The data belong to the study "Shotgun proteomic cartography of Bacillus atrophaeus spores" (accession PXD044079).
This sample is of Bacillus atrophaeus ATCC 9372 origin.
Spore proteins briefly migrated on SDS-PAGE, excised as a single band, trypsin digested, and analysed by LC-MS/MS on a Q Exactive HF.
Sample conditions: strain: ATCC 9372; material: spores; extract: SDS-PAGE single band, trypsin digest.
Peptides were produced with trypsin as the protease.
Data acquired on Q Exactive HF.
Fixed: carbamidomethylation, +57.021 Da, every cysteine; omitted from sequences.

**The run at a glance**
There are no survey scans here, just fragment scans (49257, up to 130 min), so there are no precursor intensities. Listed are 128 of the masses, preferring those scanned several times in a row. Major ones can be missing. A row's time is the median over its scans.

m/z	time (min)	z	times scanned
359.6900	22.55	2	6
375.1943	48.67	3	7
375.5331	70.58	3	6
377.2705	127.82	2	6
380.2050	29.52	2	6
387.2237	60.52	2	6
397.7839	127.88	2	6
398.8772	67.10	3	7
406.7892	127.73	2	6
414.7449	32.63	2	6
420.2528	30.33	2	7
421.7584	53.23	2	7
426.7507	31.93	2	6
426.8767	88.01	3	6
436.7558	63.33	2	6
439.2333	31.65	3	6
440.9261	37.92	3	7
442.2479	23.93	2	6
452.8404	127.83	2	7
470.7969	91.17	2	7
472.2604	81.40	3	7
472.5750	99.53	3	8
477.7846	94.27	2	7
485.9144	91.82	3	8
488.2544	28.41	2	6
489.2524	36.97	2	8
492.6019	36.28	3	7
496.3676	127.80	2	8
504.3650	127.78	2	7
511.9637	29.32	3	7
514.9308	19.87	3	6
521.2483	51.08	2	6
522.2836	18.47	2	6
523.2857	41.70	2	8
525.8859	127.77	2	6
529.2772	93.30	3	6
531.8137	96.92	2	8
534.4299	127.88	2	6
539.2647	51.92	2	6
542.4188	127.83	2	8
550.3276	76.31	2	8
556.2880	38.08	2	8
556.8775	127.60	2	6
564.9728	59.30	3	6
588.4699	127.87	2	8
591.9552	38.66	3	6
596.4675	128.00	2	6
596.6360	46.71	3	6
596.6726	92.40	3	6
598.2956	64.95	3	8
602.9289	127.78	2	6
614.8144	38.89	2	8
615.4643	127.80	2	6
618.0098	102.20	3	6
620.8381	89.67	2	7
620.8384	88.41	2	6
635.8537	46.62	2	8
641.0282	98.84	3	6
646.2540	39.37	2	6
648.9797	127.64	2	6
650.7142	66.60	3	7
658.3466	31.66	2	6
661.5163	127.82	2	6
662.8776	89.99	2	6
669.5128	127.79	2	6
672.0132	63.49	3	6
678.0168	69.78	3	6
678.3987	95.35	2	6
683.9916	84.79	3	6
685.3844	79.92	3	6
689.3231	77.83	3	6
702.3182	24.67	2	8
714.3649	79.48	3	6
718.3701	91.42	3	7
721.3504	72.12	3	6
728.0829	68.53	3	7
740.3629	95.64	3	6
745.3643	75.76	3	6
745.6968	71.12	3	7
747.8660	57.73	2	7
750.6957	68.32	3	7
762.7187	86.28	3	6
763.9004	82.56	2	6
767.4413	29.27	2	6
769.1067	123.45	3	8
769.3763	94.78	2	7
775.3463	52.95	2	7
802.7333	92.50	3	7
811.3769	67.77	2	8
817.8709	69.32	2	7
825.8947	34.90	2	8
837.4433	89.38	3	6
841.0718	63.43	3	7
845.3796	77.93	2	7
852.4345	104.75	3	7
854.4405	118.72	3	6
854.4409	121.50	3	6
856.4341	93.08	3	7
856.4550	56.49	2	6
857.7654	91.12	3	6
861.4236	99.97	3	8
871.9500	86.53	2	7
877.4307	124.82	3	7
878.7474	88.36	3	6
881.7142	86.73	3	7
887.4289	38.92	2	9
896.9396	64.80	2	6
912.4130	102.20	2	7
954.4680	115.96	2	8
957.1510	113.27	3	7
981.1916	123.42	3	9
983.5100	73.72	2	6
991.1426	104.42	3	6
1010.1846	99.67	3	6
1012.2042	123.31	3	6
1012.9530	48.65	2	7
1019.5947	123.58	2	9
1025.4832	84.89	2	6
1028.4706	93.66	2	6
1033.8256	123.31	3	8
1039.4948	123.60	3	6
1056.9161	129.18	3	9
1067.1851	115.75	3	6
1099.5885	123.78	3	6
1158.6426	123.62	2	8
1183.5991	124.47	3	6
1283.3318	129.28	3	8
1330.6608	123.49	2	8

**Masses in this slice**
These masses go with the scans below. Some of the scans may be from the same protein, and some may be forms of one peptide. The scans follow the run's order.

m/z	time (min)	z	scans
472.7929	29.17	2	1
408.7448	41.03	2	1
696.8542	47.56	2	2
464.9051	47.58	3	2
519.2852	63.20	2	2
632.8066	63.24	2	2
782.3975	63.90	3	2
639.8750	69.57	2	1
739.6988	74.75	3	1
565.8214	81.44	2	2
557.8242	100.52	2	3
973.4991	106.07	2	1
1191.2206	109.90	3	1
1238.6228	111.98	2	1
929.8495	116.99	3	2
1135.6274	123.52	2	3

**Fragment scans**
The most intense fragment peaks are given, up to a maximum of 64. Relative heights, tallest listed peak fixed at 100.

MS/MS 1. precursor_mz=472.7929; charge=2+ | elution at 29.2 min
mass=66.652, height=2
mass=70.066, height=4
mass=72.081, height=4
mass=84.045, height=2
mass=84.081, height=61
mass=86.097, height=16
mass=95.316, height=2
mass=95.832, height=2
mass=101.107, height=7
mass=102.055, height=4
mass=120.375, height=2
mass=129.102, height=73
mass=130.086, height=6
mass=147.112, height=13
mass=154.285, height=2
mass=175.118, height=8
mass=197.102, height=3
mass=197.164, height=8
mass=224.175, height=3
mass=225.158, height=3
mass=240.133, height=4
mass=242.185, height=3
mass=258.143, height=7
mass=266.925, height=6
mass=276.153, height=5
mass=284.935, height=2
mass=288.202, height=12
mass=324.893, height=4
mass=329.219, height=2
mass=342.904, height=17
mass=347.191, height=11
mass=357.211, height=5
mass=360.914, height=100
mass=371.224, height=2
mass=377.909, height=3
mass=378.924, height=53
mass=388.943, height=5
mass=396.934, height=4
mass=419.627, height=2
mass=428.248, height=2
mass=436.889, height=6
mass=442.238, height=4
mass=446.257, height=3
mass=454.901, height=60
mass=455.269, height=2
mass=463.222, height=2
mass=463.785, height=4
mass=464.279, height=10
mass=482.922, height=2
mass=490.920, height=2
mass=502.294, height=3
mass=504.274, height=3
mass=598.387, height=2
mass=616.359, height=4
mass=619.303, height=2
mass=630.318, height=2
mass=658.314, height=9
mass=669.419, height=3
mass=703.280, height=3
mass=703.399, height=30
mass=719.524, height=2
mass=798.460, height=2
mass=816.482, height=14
What each peak is:
* 147.112 = y1
* 276.153 = y2
* 347.191 = y3
* 446.257 = y4
* 616.359 = y6
* 703.399 = y7
* 816.482 = y8
* 242.185 = b2
* 329.219 = b3
* 598.387 = b6
* 669.419 = b7
* 798.460 = b8
* 129.102 = y1-18
* 130.086 = y1-17
* 258.143 = y2-18
* 428.248 = y4-18
* 224.175 = b2-18
* 225.158 = b2-17
* 101.107 = a1
* 463.785 = parent-18^2
* 464.279 = parent-17^2
* 357.211 = int(SGLV)
* 371.224 = int(LSGL)
* 72.081 = imm(V)
* 84.045 = imm(E-18)
* 84.081 = imm(K-17)
* 86.097 = imm(L/I)
* 102.055 = imm(E)
Best match: KLSGLVAEK
Probability correct: 0.99
Protein: Acyl-CoA dehydrogenase (BATR1942_02810, A0ABM5LUK9)

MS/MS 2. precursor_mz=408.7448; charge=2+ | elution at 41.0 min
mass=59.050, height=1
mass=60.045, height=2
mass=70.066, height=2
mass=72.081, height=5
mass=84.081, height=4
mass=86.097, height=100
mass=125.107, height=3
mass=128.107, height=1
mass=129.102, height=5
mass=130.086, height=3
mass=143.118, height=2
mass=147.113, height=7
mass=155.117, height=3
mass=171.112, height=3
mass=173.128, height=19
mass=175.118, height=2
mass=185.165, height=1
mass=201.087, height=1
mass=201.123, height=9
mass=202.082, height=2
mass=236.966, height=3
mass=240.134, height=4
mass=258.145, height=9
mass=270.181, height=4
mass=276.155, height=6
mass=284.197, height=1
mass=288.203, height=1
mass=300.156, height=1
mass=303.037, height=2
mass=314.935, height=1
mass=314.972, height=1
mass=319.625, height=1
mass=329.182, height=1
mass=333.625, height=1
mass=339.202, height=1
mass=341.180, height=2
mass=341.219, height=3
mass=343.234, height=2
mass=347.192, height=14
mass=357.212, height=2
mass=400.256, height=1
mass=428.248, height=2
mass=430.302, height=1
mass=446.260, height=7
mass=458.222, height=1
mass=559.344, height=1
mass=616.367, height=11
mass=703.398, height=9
Relative to scan 1, this peptide measures about 128.10 Da lighter. Recurring here: that scan's y1, y2, y3, y4, y6 and y7. Moved by the same mass: that scan's b3 to 201.123 (b2 here).
What each peak is:
* 147.113 = y1
* 276.155 = y2
* 347.192 = y3
* 446.260 = y4
* 559.344 = y5
* 616.367 = y6
* 703.398 = y7
* 201.123 = b2
* 258.145 = b3
* 129.102 = y1-18
* 130.086 = y1-17
* 329.182 = y3-18
* 428.248 = y4-18
* 240.134 = b3-18
* 173.128 = a2
* 143.118 = int(GL-28)
* 171.112 = int(GL)
* 201.087 = int(AE)
* 270.181 = int(GLV)
* 284.197 = int(LVA)
* 300.156 = int(VAE)
* 341.219 = int(GLVA)
* 357.212 = int(SGLV)
* 60.045 = imm(S)
* 72.081 = imm(V)
* 84.081 = imm(K-17)
* 86.097 = imm(L/I)
Best match: LSGLVAEK
Probability correct: 0.99
Protein: Acyl-CoA dehydrogenase (BATR1942_02810, A0ABM5LUK9)

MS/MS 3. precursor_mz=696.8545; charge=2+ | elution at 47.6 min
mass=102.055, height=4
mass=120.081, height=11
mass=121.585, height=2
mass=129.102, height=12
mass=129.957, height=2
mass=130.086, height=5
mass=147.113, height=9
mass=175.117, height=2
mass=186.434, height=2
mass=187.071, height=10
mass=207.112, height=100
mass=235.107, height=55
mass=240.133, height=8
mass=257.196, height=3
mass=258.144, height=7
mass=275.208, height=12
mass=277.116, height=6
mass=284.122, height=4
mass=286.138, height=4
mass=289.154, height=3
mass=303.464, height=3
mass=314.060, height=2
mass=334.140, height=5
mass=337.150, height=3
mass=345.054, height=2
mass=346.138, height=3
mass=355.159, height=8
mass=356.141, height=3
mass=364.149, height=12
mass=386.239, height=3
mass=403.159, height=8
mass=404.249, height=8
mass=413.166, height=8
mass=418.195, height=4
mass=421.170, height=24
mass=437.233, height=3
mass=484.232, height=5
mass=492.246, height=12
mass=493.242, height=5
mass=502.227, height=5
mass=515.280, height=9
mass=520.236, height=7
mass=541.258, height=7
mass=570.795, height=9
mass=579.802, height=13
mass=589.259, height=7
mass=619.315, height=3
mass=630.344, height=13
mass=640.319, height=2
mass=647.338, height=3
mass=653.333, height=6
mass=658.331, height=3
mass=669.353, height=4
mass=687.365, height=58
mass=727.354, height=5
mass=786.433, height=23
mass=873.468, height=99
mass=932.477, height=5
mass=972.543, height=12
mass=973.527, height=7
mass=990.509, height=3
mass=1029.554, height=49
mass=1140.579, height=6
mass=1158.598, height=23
What each peak is:
* 147.113 = y1
* 275.208 = y2
* 404.249 = y3
* 630.344 = y5
* 687.365 = y6
* 786.433 = y7
* 873.468 = y8
* 437.233 = y8^2
* 1029.554 = y10
* 515.280 = y10^2
* 1158.598 = y11
* 579.802 = y11^2
* 653.333 = y12^2
* 235.107 = b2
* 364.149 = b3
* 421.170 = b4
* 520.236 = b5
* 129.102 = y1-18
* 130.086 = y1-17
* 257.196 = y2-18
* 386.239 = y3-18
* 669.353 = y6-18
* 1140.579 = y11-18
* 570.795 = y11-18^2
* 346.138 = b3-18
* 403.159 = b4-18
* 502.227 = b5-18
* 589.259 = b6-18
* 207.112 = a2
* 492.246 = a5
* 187.071 = int(EG)
* 240.133 = int(EK-18)
* 258.144 = int(EK)
* 277.116 = int(FE)
* 284.122 = int(GPE)
* 286.138 = int(EGV)
* 334.140 = int(FEG)
* 356.141 = int(PEE)
* 413.166 = int(GPEE)
* 102.055 = imm(E)
* 120.081 = imm(F)
Best match: SFEGVSVGPEEKK
Probability correct: 0.99
Protein: Acyl-CoA dehydrogenase (BATR1942_02810, A0ABM5LUK9)

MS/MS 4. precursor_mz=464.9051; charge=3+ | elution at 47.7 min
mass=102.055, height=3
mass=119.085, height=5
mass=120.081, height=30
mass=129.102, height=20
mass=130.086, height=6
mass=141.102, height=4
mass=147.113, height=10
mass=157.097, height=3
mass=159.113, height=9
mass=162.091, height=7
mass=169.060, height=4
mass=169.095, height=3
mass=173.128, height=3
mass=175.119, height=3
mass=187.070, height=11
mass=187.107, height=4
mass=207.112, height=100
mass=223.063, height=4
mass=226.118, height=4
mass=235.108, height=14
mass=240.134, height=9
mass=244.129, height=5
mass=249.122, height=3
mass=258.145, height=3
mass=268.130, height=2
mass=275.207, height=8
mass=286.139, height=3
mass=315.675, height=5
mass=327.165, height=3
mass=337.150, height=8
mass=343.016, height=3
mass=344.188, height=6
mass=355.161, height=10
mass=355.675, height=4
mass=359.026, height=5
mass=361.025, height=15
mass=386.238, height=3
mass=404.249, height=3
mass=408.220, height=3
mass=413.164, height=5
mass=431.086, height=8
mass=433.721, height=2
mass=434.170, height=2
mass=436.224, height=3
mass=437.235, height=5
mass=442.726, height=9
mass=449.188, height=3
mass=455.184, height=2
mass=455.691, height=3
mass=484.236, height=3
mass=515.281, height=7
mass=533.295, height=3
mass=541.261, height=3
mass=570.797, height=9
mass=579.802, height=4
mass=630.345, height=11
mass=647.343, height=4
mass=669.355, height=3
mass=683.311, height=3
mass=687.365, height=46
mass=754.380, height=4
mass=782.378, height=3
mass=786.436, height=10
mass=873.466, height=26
Same neutral mass as scan 3, at another charge and at about the same time. Shared peaks include that scan's y3, y5, y6, y7, y8, y8^2, y10^2 and y11^2.
What each peak is:
* 147.113 = y1
* 275.207 = y2
* 404.249 = y3
* 533.295 = y4
* 630.345 = y5
* 315.675 = y5^2
* 687.365 = y6
* 344.188 = y6^2
* 786.436 = y7
* 873.466 = y8
* 437.235 = y8^2
* 515.281 = y10^2
* 579.802 = y11^2
* 235.108 = b2
* 129.102 = y1-18
* 130.086 = y1-17
* 386.238 = y3-18
* 258.145 = y4-18^2
* 669.355 = y6-18
* 570.797 = y11-18^2
* 207.112 = a2
* 157.097 = int(GV)
* 159.113 = int(VS-28)
* 169.060 = int(EG-18)
* 169.095 = int(VS-18)
* 187.070 = int(EG)
* 187.107 = int(VS)
* 226.118 = int(GVS-18)
* 244.129 = int(GVS)
* 268.130 = int(EGV-18)
* 286.139 = int(EGV)
* 413.164 = int(GPEE)
* 484.236 = int(PEEK)
* 102.055 = imm(E)
* 120.081 = imm(F)
Best match: SFEGVSVGPEEKK
Probability correct: 0.99
Protein: Acyl-CoA dehydrogenase (BATR1942_02810, A0ABM5LUK9)

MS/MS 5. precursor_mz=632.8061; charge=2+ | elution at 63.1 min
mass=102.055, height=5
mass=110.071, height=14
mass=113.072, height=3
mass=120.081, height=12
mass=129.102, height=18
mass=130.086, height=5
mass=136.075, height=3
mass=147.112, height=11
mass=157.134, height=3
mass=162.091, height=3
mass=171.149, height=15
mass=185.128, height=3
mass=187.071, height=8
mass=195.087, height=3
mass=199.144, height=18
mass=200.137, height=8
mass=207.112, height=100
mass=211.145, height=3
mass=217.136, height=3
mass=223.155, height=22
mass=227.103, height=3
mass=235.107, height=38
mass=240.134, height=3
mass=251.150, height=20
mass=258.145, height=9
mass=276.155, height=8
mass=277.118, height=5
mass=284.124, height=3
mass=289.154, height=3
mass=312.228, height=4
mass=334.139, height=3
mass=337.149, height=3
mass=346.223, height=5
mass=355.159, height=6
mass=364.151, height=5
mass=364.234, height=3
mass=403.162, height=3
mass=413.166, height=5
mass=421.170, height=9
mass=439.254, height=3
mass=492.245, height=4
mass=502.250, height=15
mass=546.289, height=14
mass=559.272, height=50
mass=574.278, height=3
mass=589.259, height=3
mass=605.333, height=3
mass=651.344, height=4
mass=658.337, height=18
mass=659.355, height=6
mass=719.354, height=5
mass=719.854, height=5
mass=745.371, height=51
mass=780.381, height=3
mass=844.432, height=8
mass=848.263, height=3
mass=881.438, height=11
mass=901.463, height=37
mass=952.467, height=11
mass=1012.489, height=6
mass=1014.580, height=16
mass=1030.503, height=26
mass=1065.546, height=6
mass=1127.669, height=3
Compared with scan 4, this peptide measures about 128.10 Da lighter. The peaks in common include that scan's b2 and y1. Shifted by that mass: that scan's y3 to 276.155 (y2 here), y5 to 502.250 (y4 here), y6 to 559.272 (y5 here), y7 to 658.337 (y6 here), y8 to 745.371 (y7 here).
What each peak is:
* 147.112 = y1
* 276.155 = y2
* 502.250 = y4
* 559.272 = y5
* 658.337 = y6
* 745.371 = y7
* 844.432 = y8
* 901.463 = y9
* 1030.503 = y10
* 235.107 = b2
* 364.151 = b3
* 421.170 = b4
* 129.102 = y1-18
* 130.086 = y1-17
* 258.145 = y2-18
* 1012.489 = y10-18
* 403.162 = b4-18
* 589.259 = b6-18
* 207.112 = a2
* 187.071 = int(EG)
* 227.103 = int(PE)
* 277.118 = int(FE)
* 284.124 = int(GPE)
* 334.139 = int(FEG)
* 413.166 = int(GPEE)
* 102.055 = imm(E)
* 120.081 = imm(F)
Best match: SFEGVSVGPEEK
Probability correct: 0.99
Protein: Acyl-CoA dehydrogenase (BATR1942_02810, A0ABM5LUK9)
Likely interfering peptide: HIIEILPASSGK (2+), giving b2 251.150, b3 364.234, y6 546.289, y10 1014.580, y11 1127.669

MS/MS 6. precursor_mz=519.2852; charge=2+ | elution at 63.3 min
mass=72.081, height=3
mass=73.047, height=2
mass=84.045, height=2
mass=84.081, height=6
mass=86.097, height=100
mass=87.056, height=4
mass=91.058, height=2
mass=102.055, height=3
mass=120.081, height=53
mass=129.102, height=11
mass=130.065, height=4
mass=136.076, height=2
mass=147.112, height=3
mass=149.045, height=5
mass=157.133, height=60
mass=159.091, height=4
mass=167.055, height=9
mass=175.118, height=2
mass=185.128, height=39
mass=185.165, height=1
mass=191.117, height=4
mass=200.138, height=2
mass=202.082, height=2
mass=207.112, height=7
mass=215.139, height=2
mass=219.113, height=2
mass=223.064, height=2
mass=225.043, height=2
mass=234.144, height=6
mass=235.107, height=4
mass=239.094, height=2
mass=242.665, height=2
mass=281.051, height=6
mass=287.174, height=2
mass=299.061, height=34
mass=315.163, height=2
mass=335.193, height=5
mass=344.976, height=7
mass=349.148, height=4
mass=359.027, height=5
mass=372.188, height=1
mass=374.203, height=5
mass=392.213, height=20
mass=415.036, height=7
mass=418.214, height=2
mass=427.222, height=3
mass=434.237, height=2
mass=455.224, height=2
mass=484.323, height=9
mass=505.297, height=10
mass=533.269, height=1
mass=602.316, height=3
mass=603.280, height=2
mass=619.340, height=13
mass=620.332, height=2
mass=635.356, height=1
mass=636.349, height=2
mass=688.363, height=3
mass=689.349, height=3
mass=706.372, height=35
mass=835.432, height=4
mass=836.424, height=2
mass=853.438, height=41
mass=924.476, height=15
What each peak is:
* 147.112 = y1
* 234.144 = y2
* 335.193 = y3
* 392.213 = y4
* 505.297 = y5
* 619.340 = y6
* 706.372 = y7
* 853.438 = y8
* 427.222 = y8^2
* 924.476 = y9
* 185.128 = b2
* 533.269 = b5
* 129.102 = y1-18
* 374.203 = y4-18
* 602.316 = y6-17
* 688.363 = y7-18
* 689.349 = y7-17
* 835.432 = y8-18
* 418.214 = y8-18^2
* 157.133 = a2
* 191.117 = int(AF-28)
* 202.082 = int(SN)
* 207.112 = int(FS-28)
* 219.113 = int(AF)
* 235.107 = int(FS)
* 315.163 = int(SNI)
* 349.148 = int(FSN)
* 372.188 = int(SNIG)
* 84.081 = imm(K-17)
* 86.097 = imm(L/I)
* 87.056 = imm(N)
* 120.081 = imm(F)
Best match: LAFSNIGTSK
Probability correct: 0.99
Protein: Acyl-CoA dehydrogenase (BATR1942_02810, A0ABM5LUK9)

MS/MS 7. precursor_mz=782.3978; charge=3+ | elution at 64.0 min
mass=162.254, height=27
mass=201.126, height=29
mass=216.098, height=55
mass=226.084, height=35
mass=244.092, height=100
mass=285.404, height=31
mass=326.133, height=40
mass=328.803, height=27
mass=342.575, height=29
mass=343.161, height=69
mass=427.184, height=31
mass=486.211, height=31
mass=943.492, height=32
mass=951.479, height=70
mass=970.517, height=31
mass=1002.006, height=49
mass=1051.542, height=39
What each peak is:
* 951.479 = y16^2
* 1002.006 = y17^2
* 1051.542 = y18^2
* 244.092 = b2
* 343.161 = b3
* 226.084 = b2-18
* 326.133 = b3-17
* 427.184 = b4-17
* 216.098 = a2
Best match: NEVTPLIESIDQHDHENVKK
Probability correct: 0.60
Protein: Acyl-CoA dehydrogenase (BATR1942_02810, A0ABM5LUK9), if the peptide is right

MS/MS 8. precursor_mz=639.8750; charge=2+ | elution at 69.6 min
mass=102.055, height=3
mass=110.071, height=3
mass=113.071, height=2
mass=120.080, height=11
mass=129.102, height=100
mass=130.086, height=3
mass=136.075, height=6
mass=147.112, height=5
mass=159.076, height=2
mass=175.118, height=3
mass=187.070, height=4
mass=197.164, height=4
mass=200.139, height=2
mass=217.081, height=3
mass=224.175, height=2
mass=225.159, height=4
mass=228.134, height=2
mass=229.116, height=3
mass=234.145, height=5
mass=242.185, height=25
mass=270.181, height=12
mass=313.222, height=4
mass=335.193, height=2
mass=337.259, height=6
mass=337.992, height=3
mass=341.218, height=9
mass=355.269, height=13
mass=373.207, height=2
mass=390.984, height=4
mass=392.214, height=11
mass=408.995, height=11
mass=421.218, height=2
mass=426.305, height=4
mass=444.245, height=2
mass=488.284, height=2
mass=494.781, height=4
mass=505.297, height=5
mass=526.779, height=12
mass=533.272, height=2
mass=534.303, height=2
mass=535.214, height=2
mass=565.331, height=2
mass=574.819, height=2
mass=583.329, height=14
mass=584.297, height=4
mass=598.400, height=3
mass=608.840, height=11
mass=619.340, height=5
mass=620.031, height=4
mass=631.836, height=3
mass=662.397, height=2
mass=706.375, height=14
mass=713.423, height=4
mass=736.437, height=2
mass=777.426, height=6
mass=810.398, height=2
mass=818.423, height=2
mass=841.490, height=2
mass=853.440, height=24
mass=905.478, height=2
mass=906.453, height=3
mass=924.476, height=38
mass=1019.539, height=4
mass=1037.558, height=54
Relative to scan 6, the neutral mass is about 241.18 Da heavier. Shared peaks include scan 6's y2, y3, y4, y5, y6, y7, y8 and y9. Shifted by that mass: that scan's b2 to 426.305 (b4 here).
What each peak is:
* 147.112 = y1
* 234.145 = y2
* 335.193 = y3
* 392.214 = y4
* 505.297 = y5
* 619.340 = y6
* 706.375 = y7
* 853.440 = y8
* 924.476 = y9
* 1037.558 = y10
* 583.329 = y11^2
* 242.185 = b2
* 355.269 = b3
* 426.305 = b4
* 129.102 = y1-18
* 130.086 = y1-17
* 1019.539 = y10-18
* 574.819 = y11-17^2
* 224.175 = b2-18
* 225.159 = b2-17
* 337.259 = b3-18
* 159.076 = int(GT)
* 200.139 = int(NI-28)
* 228.134 = int(NI)
* 313.222 = int(KLA)
* 120.080 = imm(F)
Best match: LKLAFSNIGTSK
Probability correct: 0.99
Protein: Acyl-CoA dehydrogenase (BATR1942_02810, A0ABM5LUK9)

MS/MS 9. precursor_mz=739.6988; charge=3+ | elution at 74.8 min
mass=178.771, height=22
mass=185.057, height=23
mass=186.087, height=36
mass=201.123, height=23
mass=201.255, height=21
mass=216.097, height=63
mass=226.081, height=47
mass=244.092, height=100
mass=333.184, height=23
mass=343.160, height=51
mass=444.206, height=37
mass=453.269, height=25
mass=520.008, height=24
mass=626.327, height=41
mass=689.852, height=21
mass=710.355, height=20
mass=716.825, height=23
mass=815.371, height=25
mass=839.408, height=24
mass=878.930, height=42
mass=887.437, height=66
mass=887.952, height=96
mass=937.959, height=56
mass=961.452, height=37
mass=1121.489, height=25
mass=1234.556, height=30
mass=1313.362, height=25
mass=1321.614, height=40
What each peak is:
* 626.327 = y5
* 1121.489 = y9
* 1321.614 = y11
* 887.437 = y15^2
* 937.959 = y16^2
* 244.092 = b2
* 343.160 = b3
* 444.206 = b4
* 716.825 = y12-18^2
* 878.930 = y15-17^2
* 226.081 = b2-18
* 216.097 = a2
* 201.123 = int(VT)
* 453.269 = int(PLIE)
Best match: NEVTPLIESIDQHDHENVK
Probability correct: 0.90
Protein: Acyl-CoA dehydrogenase (BATR1942_02810, A0ABM5LUK9)

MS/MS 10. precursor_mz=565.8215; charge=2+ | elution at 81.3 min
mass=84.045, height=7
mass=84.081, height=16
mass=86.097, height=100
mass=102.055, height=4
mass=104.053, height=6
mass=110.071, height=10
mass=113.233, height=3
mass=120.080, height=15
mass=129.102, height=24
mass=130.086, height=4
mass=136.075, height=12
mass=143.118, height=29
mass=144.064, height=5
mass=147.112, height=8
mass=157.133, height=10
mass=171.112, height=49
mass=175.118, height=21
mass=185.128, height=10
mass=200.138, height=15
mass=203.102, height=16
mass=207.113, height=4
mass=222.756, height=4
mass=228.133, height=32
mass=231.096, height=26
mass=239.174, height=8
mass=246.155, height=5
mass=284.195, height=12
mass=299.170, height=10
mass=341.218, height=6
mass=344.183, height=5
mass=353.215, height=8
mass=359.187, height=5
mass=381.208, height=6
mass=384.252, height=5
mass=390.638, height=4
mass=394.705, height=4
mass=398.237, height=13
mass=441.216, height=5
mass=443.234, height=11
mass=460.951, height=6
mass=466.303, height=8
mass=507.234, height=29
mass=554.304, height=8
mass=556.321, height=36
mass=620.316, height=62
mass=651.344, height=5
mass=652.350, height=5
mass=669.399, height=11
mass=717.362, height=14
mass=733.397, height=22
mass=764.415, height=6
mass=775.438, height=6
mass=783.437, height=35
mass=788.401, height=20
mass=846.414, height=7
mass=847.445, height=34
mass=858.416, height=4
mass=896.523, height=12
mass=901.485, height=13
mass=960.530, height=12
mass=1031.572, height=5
What each peak is:
* 175.118 = y1
* 246.155 = y2
* 507.234 = y4
* 620.316 = y5
* 733.397 = y6
* 847.445 = y7
* 960.530 = y8
* 1031.572 = y9
* 171.112 = b2
* 284.195 = b3
* 398.237 = b4
* 443.234 = y4-64
* 556.321 = y5-64
* 669.399 = y6-64
* 896.523 = y8-64
* 381.208 = b4-17
* 143.118 = a2
* 157.133 = int(AL-28)
* 185.128 = int(AL)
* 200.138 = int(LN-28)
* 228.133 = int(LN)
* 299.170 = int(ALN)
* 341.218 = int(LNI)
* 86.097 = imm(L/I)
* 104.053 = imm(M)
Best match: VALNILNM(ox)AR
Probability correct: 0.99
Protein: Acyl-CoA dehydrogenase (BATR1942_02810, A0ABM5LUK9)

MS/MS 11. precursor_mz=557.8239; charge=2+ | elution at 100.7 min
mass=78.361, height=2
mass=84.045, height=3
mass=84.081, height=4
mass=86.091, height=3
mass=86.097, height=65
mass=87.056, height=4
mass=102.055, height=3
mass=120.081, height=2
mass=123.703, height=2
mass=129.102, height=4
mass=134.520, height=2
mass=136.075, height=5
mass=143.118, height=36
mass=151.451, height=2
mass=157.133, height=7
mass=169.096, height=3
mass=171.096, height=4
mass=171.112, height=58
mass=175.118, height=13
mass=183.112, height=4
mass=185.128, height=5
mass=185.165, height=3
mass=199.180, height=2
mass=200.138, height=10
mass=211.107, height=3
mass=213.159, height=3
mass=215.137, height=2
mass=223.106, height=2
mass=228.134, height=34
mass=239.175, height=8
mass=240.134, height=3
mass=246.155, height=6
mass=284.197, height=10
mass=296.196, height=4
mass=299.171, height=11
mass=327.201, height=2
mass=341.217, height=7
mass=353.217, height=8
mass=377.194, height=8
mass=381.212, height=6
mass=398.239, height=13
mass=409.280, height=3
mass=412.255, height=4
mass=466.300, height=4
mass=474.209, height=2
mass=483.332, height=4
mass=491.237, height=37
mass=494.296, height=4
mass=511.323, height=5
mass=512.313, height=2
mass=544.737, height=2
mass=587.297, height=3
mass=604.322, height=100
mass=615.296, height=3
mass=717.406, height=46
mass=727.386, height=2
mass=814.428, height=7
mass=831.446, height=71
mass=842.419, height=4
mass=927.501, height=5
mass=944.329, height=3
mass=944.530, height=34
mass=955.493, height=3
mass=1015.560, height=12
Relative to scan 10, this peptide measures about 16.00 Da lighter. The peaks in common include scan 10's b2, b3, b4, y1 and y2. Shifted by that mass: that scan's y4 to 491.237, y5 to 604.322, y6 to 717.406, y7 to 831.446, y8 to 944.530.
What each peak is:
* 175.118 = y1
* 246.155 = y2
* 377.194 = y3
* 491.237 = y4
* 604.322 = y5
* 717.406 = y6
* 831.446 = y7
* 944.530 = y8
* 1015.560 = y9
* 171.112 = b2
* 284.197 = b3
* 398.239 = b4
* 511.323 = b5
* 474.209 = y4-17
* 587.297 = y5-17
* 814.428 = y7-17
* 927.501 = y8-17
* 381.212 = b4-17
* 494.296 = b5-17
* 143.118 = a2
* 157.133 = int(AL-28)
* 185.128 = int(AL)
* 200.138 = int(LN-28)
* 228.134 = int(LN)
* 299.171 = int(ALN)
* 341.217 = int(LNI)
* 412.255 = int(ALNI)
* 86.097 = imm(L/I)
* 87.056 = imm(N)
Best match: VALNILNMAR
Probability correct: 0.99
Protein: Acyl-CoA dehydrogenase (BATR1942_02810, A0ABM5LUK9)

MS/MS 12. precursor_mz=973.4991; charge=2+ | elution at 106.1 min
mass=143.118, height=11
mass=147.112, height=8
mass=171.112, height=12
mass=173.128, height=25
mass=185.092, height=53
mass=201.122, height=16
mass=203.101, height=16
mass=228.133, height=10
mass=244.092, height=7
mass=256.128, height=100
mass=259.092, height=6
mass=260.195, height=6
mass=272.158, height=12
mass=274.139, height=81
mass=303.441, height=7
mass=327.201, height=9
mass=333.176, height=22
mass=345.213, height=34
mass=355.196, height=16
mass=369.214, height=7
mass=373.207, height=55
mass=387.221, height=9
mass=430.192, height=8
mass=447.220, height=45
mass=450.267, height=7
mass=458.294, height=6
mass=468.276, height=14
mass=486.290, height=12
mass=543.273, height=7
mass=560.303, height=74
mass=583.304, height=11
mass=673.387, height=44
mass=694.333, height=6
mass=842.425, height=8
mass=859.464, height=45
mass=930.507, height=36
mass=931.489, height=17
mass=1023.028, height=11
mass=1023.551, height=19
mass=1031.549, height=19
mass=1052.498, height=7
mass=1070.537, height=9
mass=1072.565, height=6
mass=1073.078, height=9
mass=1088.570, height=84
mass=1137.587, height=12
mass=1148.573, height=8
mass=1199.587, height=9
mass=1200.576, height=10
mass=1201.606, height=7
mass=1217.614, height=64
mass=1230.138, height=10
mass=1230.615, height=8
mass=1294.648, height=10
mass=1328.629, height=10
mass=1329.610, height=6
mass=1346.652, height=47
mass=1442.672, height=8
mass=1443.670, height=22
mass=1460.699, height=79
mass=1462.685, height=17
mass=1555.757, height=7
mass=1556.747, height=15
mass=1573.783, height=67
What each peak is:
* 147.112 = y1
* 333.176 = y3
* 447.220 = y4
* 560.303 = y5
* 673.387 = y6
* 859.464 = y7
* 930.507 = y8
* 1031.549 = y9
* 1088.570 = y10
* 1217.614 = y11
* 1346.652 = y12
* 1460.699 = y13
* 1573.783 = y14
* 203.101 = b2
* 274.139 = b3
* 373.207 = b4
* 486.290 = b5
* 430.192 = y4-17
* 543.273 = y5-17
* 1200.576 = y11-17
* 1443.670 = y13-17
* 1555.757 = y14-18
* 1556.747 = y14-17
* 185.092 = b2-18
* 256.128 = b3-18
* 355.196 = b4-18
* 468.276 = b5-18
* 583.304 = b6-17
* 345.213 = a4
* 458.294 = a5
* 143.118 = int(AV-28)
* 171.112 = int(AV)
* 228.133 = int(LN)
* 244.092 = int(NE)
* 259.092 = int(EE)
* 272.158 = int(TAV)
* 327.201 = int(VLN)
Best match: TTAVLNEEGTAWILNGEK
Probability correct: 0.99
Protein: Acyl-CoA dehydrogenase (BATR1942_02810, A0ABM5LUK9)

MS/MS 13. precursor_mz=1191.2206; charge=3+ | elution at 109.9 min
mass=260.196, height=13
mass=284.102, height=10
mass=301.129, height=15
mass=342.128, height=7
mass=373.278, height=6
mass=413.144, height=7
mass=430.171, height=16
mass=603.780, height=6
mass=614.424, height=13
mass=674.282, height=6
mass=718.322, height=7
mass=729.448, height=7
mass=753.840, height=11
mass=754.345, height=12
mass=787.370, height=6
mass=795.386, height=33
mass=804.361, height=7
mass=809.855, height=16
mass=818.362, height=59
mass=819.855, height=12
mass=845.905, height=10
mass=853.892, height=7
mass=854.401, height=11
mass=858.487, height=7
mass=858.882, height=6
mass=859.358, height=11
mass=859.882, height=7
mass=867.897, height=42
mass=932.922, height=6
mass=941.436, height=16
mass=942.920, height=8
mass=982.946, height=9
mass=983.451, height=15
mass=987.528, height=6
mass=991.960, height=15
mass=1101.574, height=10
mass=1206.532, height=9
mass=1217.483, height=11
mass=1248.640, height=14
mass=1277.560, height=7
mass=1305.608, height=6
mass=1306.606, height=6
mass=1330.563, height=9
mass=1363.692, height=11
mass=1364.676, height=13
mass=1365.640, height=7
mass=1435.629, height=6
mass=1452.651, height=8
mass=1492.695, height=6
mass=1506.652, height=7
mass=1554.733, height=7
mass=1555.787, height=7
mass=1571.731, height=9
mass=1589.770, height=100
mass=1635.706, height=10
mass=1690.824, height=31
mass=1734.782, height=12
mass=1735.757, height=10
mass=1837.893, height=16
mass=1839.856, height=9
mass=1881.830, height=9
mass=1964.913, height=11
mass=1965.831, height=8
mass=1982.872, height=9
What each peak is:
* 260.196 = y2
* 373.278 = y3
* 614.424 = y5
* 729.448 = y6
* 858.487 = y7
* 987.528 = y8
* 1101.574 = y9
* 1248.640 = y10
* 1363.692 = y11
* 1492.695 = y12
* 1589.770 = y13
* 795.386 = y13^2
* 1690.824 = y14
* 845.905 = y14^2
* 1837.893 = y15
* 1571.731 = y27^2
* 301.129 = b2
* 430.171 = b3
* 674.282 = b5
* 787.370 = b6
* 1277.560 = b10
* 1435.629 = b12
* 718.322 = b12^2
* 1506.652 = b13
* 753.840 = b13^2
* 1635.706 = b14
* 818.362 = b14^2
* 1734.782 = b15
* 867.897 = b15^2
* 1881.830 = b16
* 941.436 = b16^2
* 1982.872 = b17
* 991.960 = b17^2
* 284.102 = b2-17
* 413.144 = b3-17
* 809.855 = b14-17^2
* 858.882 = b15-18^2
* 932.922 = b16-17^2
* 1964.913 = b17-18
* 982.946 = b17-18^2
* 983.451 = b17-17^2
* 342.128 = int(PED)
* 754.345 = b13^2+i
Best match: WNEPFISHHESAAEVFTPEDFNEEDQLILK
Probability correct: 0.90
Protein: Acyl-CoA dehydrogenase (BATR1942_02810, A0ABM5LUK9)

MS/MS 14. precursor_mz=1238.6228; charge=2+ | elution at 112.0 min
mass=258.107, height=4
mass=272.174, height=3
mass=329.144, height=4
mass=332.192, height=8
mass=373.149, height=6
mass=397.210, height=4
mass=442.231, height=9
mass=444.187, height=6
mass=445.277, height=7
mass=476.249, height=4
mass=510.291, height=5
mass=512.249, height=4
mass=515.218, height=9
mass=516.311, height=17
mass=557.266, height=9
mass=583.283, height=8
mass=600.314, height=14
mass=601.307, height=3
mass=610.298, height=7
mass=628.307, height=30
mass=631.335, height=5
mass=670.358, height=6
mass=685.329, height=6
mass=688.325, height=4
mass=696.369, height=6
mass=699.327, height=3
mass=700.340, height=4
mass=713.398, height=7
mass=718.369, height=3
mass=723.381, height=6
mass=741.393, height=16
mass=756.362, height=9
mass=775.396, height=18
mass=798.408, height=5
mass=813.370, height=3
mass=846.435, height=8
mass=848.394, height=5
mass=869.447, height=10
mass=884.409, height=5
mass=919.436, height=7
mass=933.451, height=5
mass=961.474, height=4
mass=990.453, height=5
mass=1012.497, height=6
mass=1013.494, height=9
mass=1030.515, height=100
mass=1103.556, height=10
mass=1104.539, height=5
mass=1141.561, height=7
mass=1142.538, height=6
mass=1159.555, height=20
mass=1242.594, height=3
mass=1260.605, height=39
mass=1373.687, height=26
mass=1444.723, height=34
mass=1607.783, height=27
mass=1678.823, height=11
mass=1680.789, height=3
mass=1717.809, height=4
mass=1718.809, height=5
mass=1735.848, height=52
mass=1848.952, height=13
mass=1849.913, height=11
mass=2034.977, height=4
What each peak is:
* 332.192 = y3
* 445.277 = y4
* 516.311 = y5
* 631.335 = y6
* 718.369 = y7
* 775.396 = y8
* 846.435 = y9
* 933.451 = y10
* 1030.515 = y11
* 1159.555 = y12
* 1260.605 = y13
* 1373.687 = y14
* 1444.723 = y15
* 1607.783 = y16
* 1678.823 = y17
* 1735.848 = y18
* 1848.952 = y19
* 2034.977 = y20
* 442.231 = b5
* 628.307 = b6
* 741.393 = b7
* 798.408 = b8
* 869.447 = b9
* 1103.556 = b11
* 1012.497 = y11-18
* 1013.494 = y11-17
* 1141.561 = y12-18
* 1142.538 = y12-17
* 1242.594 = y13-18
* 1717.809 = y18-18
* 1718.809 = y18-17
* 610.298 = b6-18
* 723.381 = b7-18
* 600.314 = a6
* 713.398 = a7
* 258.107 = int(AGE)
* 329.144 = int(AAGE)
* 373.149 = int(GEW)
* 444.187 = int(AGEW)
Best match: LAAGEWIGAYALTEPSAGSDALNAK
Probability correct: 0.99
Protein: Acyl-CoA dehydrogenase (BATR1942_02810, A0ABM5LUK9)

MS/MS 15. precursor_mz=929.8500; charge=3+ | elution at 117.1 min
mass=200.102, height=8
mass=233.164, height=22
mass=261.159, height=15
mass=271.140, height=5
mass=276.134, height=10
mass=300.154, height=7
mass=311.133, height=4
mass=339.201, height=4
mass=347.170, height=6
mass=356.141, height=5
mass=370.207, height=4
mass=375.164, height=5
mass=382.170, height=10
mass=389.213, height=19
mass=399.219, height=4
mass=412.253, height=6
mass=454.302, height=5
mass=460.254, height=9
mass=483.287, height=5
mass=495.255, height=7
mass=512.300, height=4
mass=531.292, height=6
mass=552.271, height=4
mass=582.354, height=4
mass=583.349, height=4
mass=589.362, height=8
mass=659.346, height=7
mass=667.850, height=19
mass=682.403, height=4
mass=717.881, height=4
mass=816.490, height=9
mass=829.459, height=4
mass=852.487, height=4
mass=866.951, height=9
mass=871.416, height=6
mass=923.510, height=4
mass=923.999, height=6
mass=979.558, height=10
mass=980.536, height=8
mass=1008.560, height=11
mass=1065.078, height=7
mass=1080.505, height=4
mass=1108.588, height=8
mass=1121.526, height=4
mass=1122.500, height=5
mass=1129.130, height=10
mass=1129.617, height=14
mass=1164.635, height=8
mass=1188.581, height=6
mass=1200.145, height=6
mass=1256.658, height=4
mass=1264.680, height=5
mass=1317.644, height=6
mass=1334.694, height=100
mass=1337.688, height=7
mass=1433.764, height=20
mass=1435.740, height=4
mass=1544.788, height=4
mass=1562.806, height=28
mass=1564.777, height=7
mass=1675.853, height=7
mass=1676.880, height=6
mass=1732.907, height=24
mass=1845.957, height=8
What each peak is:
* 589.362 = y5
* 816.490 = y8
* 979.558 = y9
* 1108.588 = y10
* 1334.694 = y12
* 667.850 = y12^2
* 1433.764 = y13
* 1562.806 = y14
* 1732.907 = y16
* 866.951 = y16^2
* 923.510 = y17^2
* 1008.560 = y19^2
* 1065.078 = y20^2
* 1129.130 = y22^2
* 1164.635 = y23^2
* 1200.145 = y24^2
* 261.159 = b2
* 389.213 = b3
* 460.254 = b4
* 531.292 = b5
* 659.346 = b7
* 829.459 = b9
* 1317.644 = y12-17
* 1544.788 = y14-18
* 233.164 = a2
* 200.102 = int(QA)
* 271.140 = int(QAA)
* 276.134 = int(FQ)
* 300.154 = int(GIE)
* 347.170 = int(FQA)
* 356.141 = int(PEE)
Best match: LFQAAGALGLLGIEVPEEYGGLSLNKK
Probability correct: 0.99
Protein: Acyl-CoA dehydrogenase (BATR1942_02810, A0ABM5LUK9)

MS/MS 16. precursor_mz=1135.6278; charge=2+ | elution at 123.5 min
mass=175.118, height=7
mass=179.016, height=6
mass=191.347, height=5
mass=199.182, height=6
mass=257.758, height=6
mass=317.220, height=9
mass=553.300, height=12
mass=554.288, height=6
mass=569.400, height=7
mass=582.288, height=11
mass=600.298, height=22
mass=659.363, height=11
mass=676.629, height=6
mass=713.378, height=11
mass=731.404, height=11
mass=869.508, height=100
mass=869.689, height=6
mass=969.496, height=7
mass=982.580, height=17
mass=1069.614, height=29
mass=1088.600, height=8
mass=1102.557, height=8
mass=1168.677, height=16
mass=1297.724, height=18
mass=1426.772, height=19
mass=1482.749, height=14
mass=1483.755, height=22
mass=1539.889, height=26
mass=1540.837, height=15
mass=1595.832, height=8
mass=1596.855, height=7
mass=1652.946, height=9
What each peak is:
* 317.220 = y3
* 659.363 = y6
* 869.508 = y8
* 982.580 = y9
* 1069.614 = y10
* 1168.677 = y11
* 1297.724 = y12
* 1426.772 = y13
* 1539.889 = y14
* 1652.946 = y15
* 731.404 = b8
* 1102.557 = b11
* 600.298 = b7-18
* 713.378 = b8-18
Best match: GSSTATLILEEVSIPIENVLGK
Probability correct: 0.90
Protein: Acyl-CoA dehydrogenase (BATR1942_02810, A0ABM5LUK9)

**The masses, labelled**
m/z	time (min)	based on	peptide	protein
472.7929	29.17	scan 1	KLSGLVAEK	Acyl-CoA dehydrogenase (A0ABM5LUK9)
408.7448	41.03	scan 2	LSGLVAEK	Acyl-CoA dehydrogenase (A0ABM5LUK9)
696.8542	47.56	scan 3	SFEGVSVGPEEKK	Acyl-CoA dehydrogenase (A0ABM5LUK9)
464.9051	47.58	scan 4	SFEGVSVGPEEKK	Acyl-CoA dehydrogenase (A0ABM5LUK9)
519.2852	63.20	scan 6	LAFSNIGTSK	Acyl-CoA dehydrogenase (A0ABM5LUK9)
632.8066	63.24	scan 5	SFEGVSVGPEEK	Acyl-CoA dehydrogenase (A0ABM5LUK9)
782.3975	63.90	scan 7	NEVTPLIESIDQHDHENVKK (uncertain)	Acyl-CoA dehydrogenase (A0ABM5LUK9), if the peptide is right
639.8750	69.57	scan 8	LKLAFSNIGTSK	Acyl-CoA dehydrogenase (A0ABM5LUK9)
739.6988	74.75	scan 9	NEVTPLIESIDQHDHENVK	Acyl-CoA dehydrogenase (A0ABM5LUK9)
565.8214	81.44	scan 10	VALNILNM(ox)AR	Acyl-CoA dehydrogenase (A0ABM5LUK9)
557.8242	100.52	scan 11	VALNILNMAR	Acyl-CoA dehydrogenase (A0ABM5LUK9)
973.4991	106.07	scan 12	TTAVLNEEGTAWILNGEK	Acyl-CoA dehydrogenase (A0ABM5LUK9)
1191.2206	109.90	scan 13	WNEPFISHHESAAEVFTPEDFNEEDQLILK	Acyl-CoA dehydrogenase (A0ABM5LUK9)
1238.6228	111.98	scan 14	LAAGEWIGAYALTEPSAGSDALNAK	Acyl-CoA dehydrogenase (A0ABM5LUK9)
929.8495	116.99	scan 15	LFQAAGALGLLGIEVPEEYGGLSLNKK	Acyl-CoA dehydrogenase (A0ABM5LUK9)
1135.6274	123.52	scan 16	GSSTATLILEEVSIPIENVLGK	Acyl-CoA dehydrogenase (A0ABM5LUK9)

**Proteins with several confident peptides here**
- Scans 1, 2, 3, 4, 5, 6, 8, 9, 10, 11, 12, 13, 14, 15 and 16: 13 peptides of Acyl-CoA dehydrogenase (BATR1942_02810, A0ABM5LUK9). These scans cover residues 8-37, 45-63, 65-99, 137-179, 209-221, 226-247 and 254-275 of its 571 residues. Scan 7 may belong here too.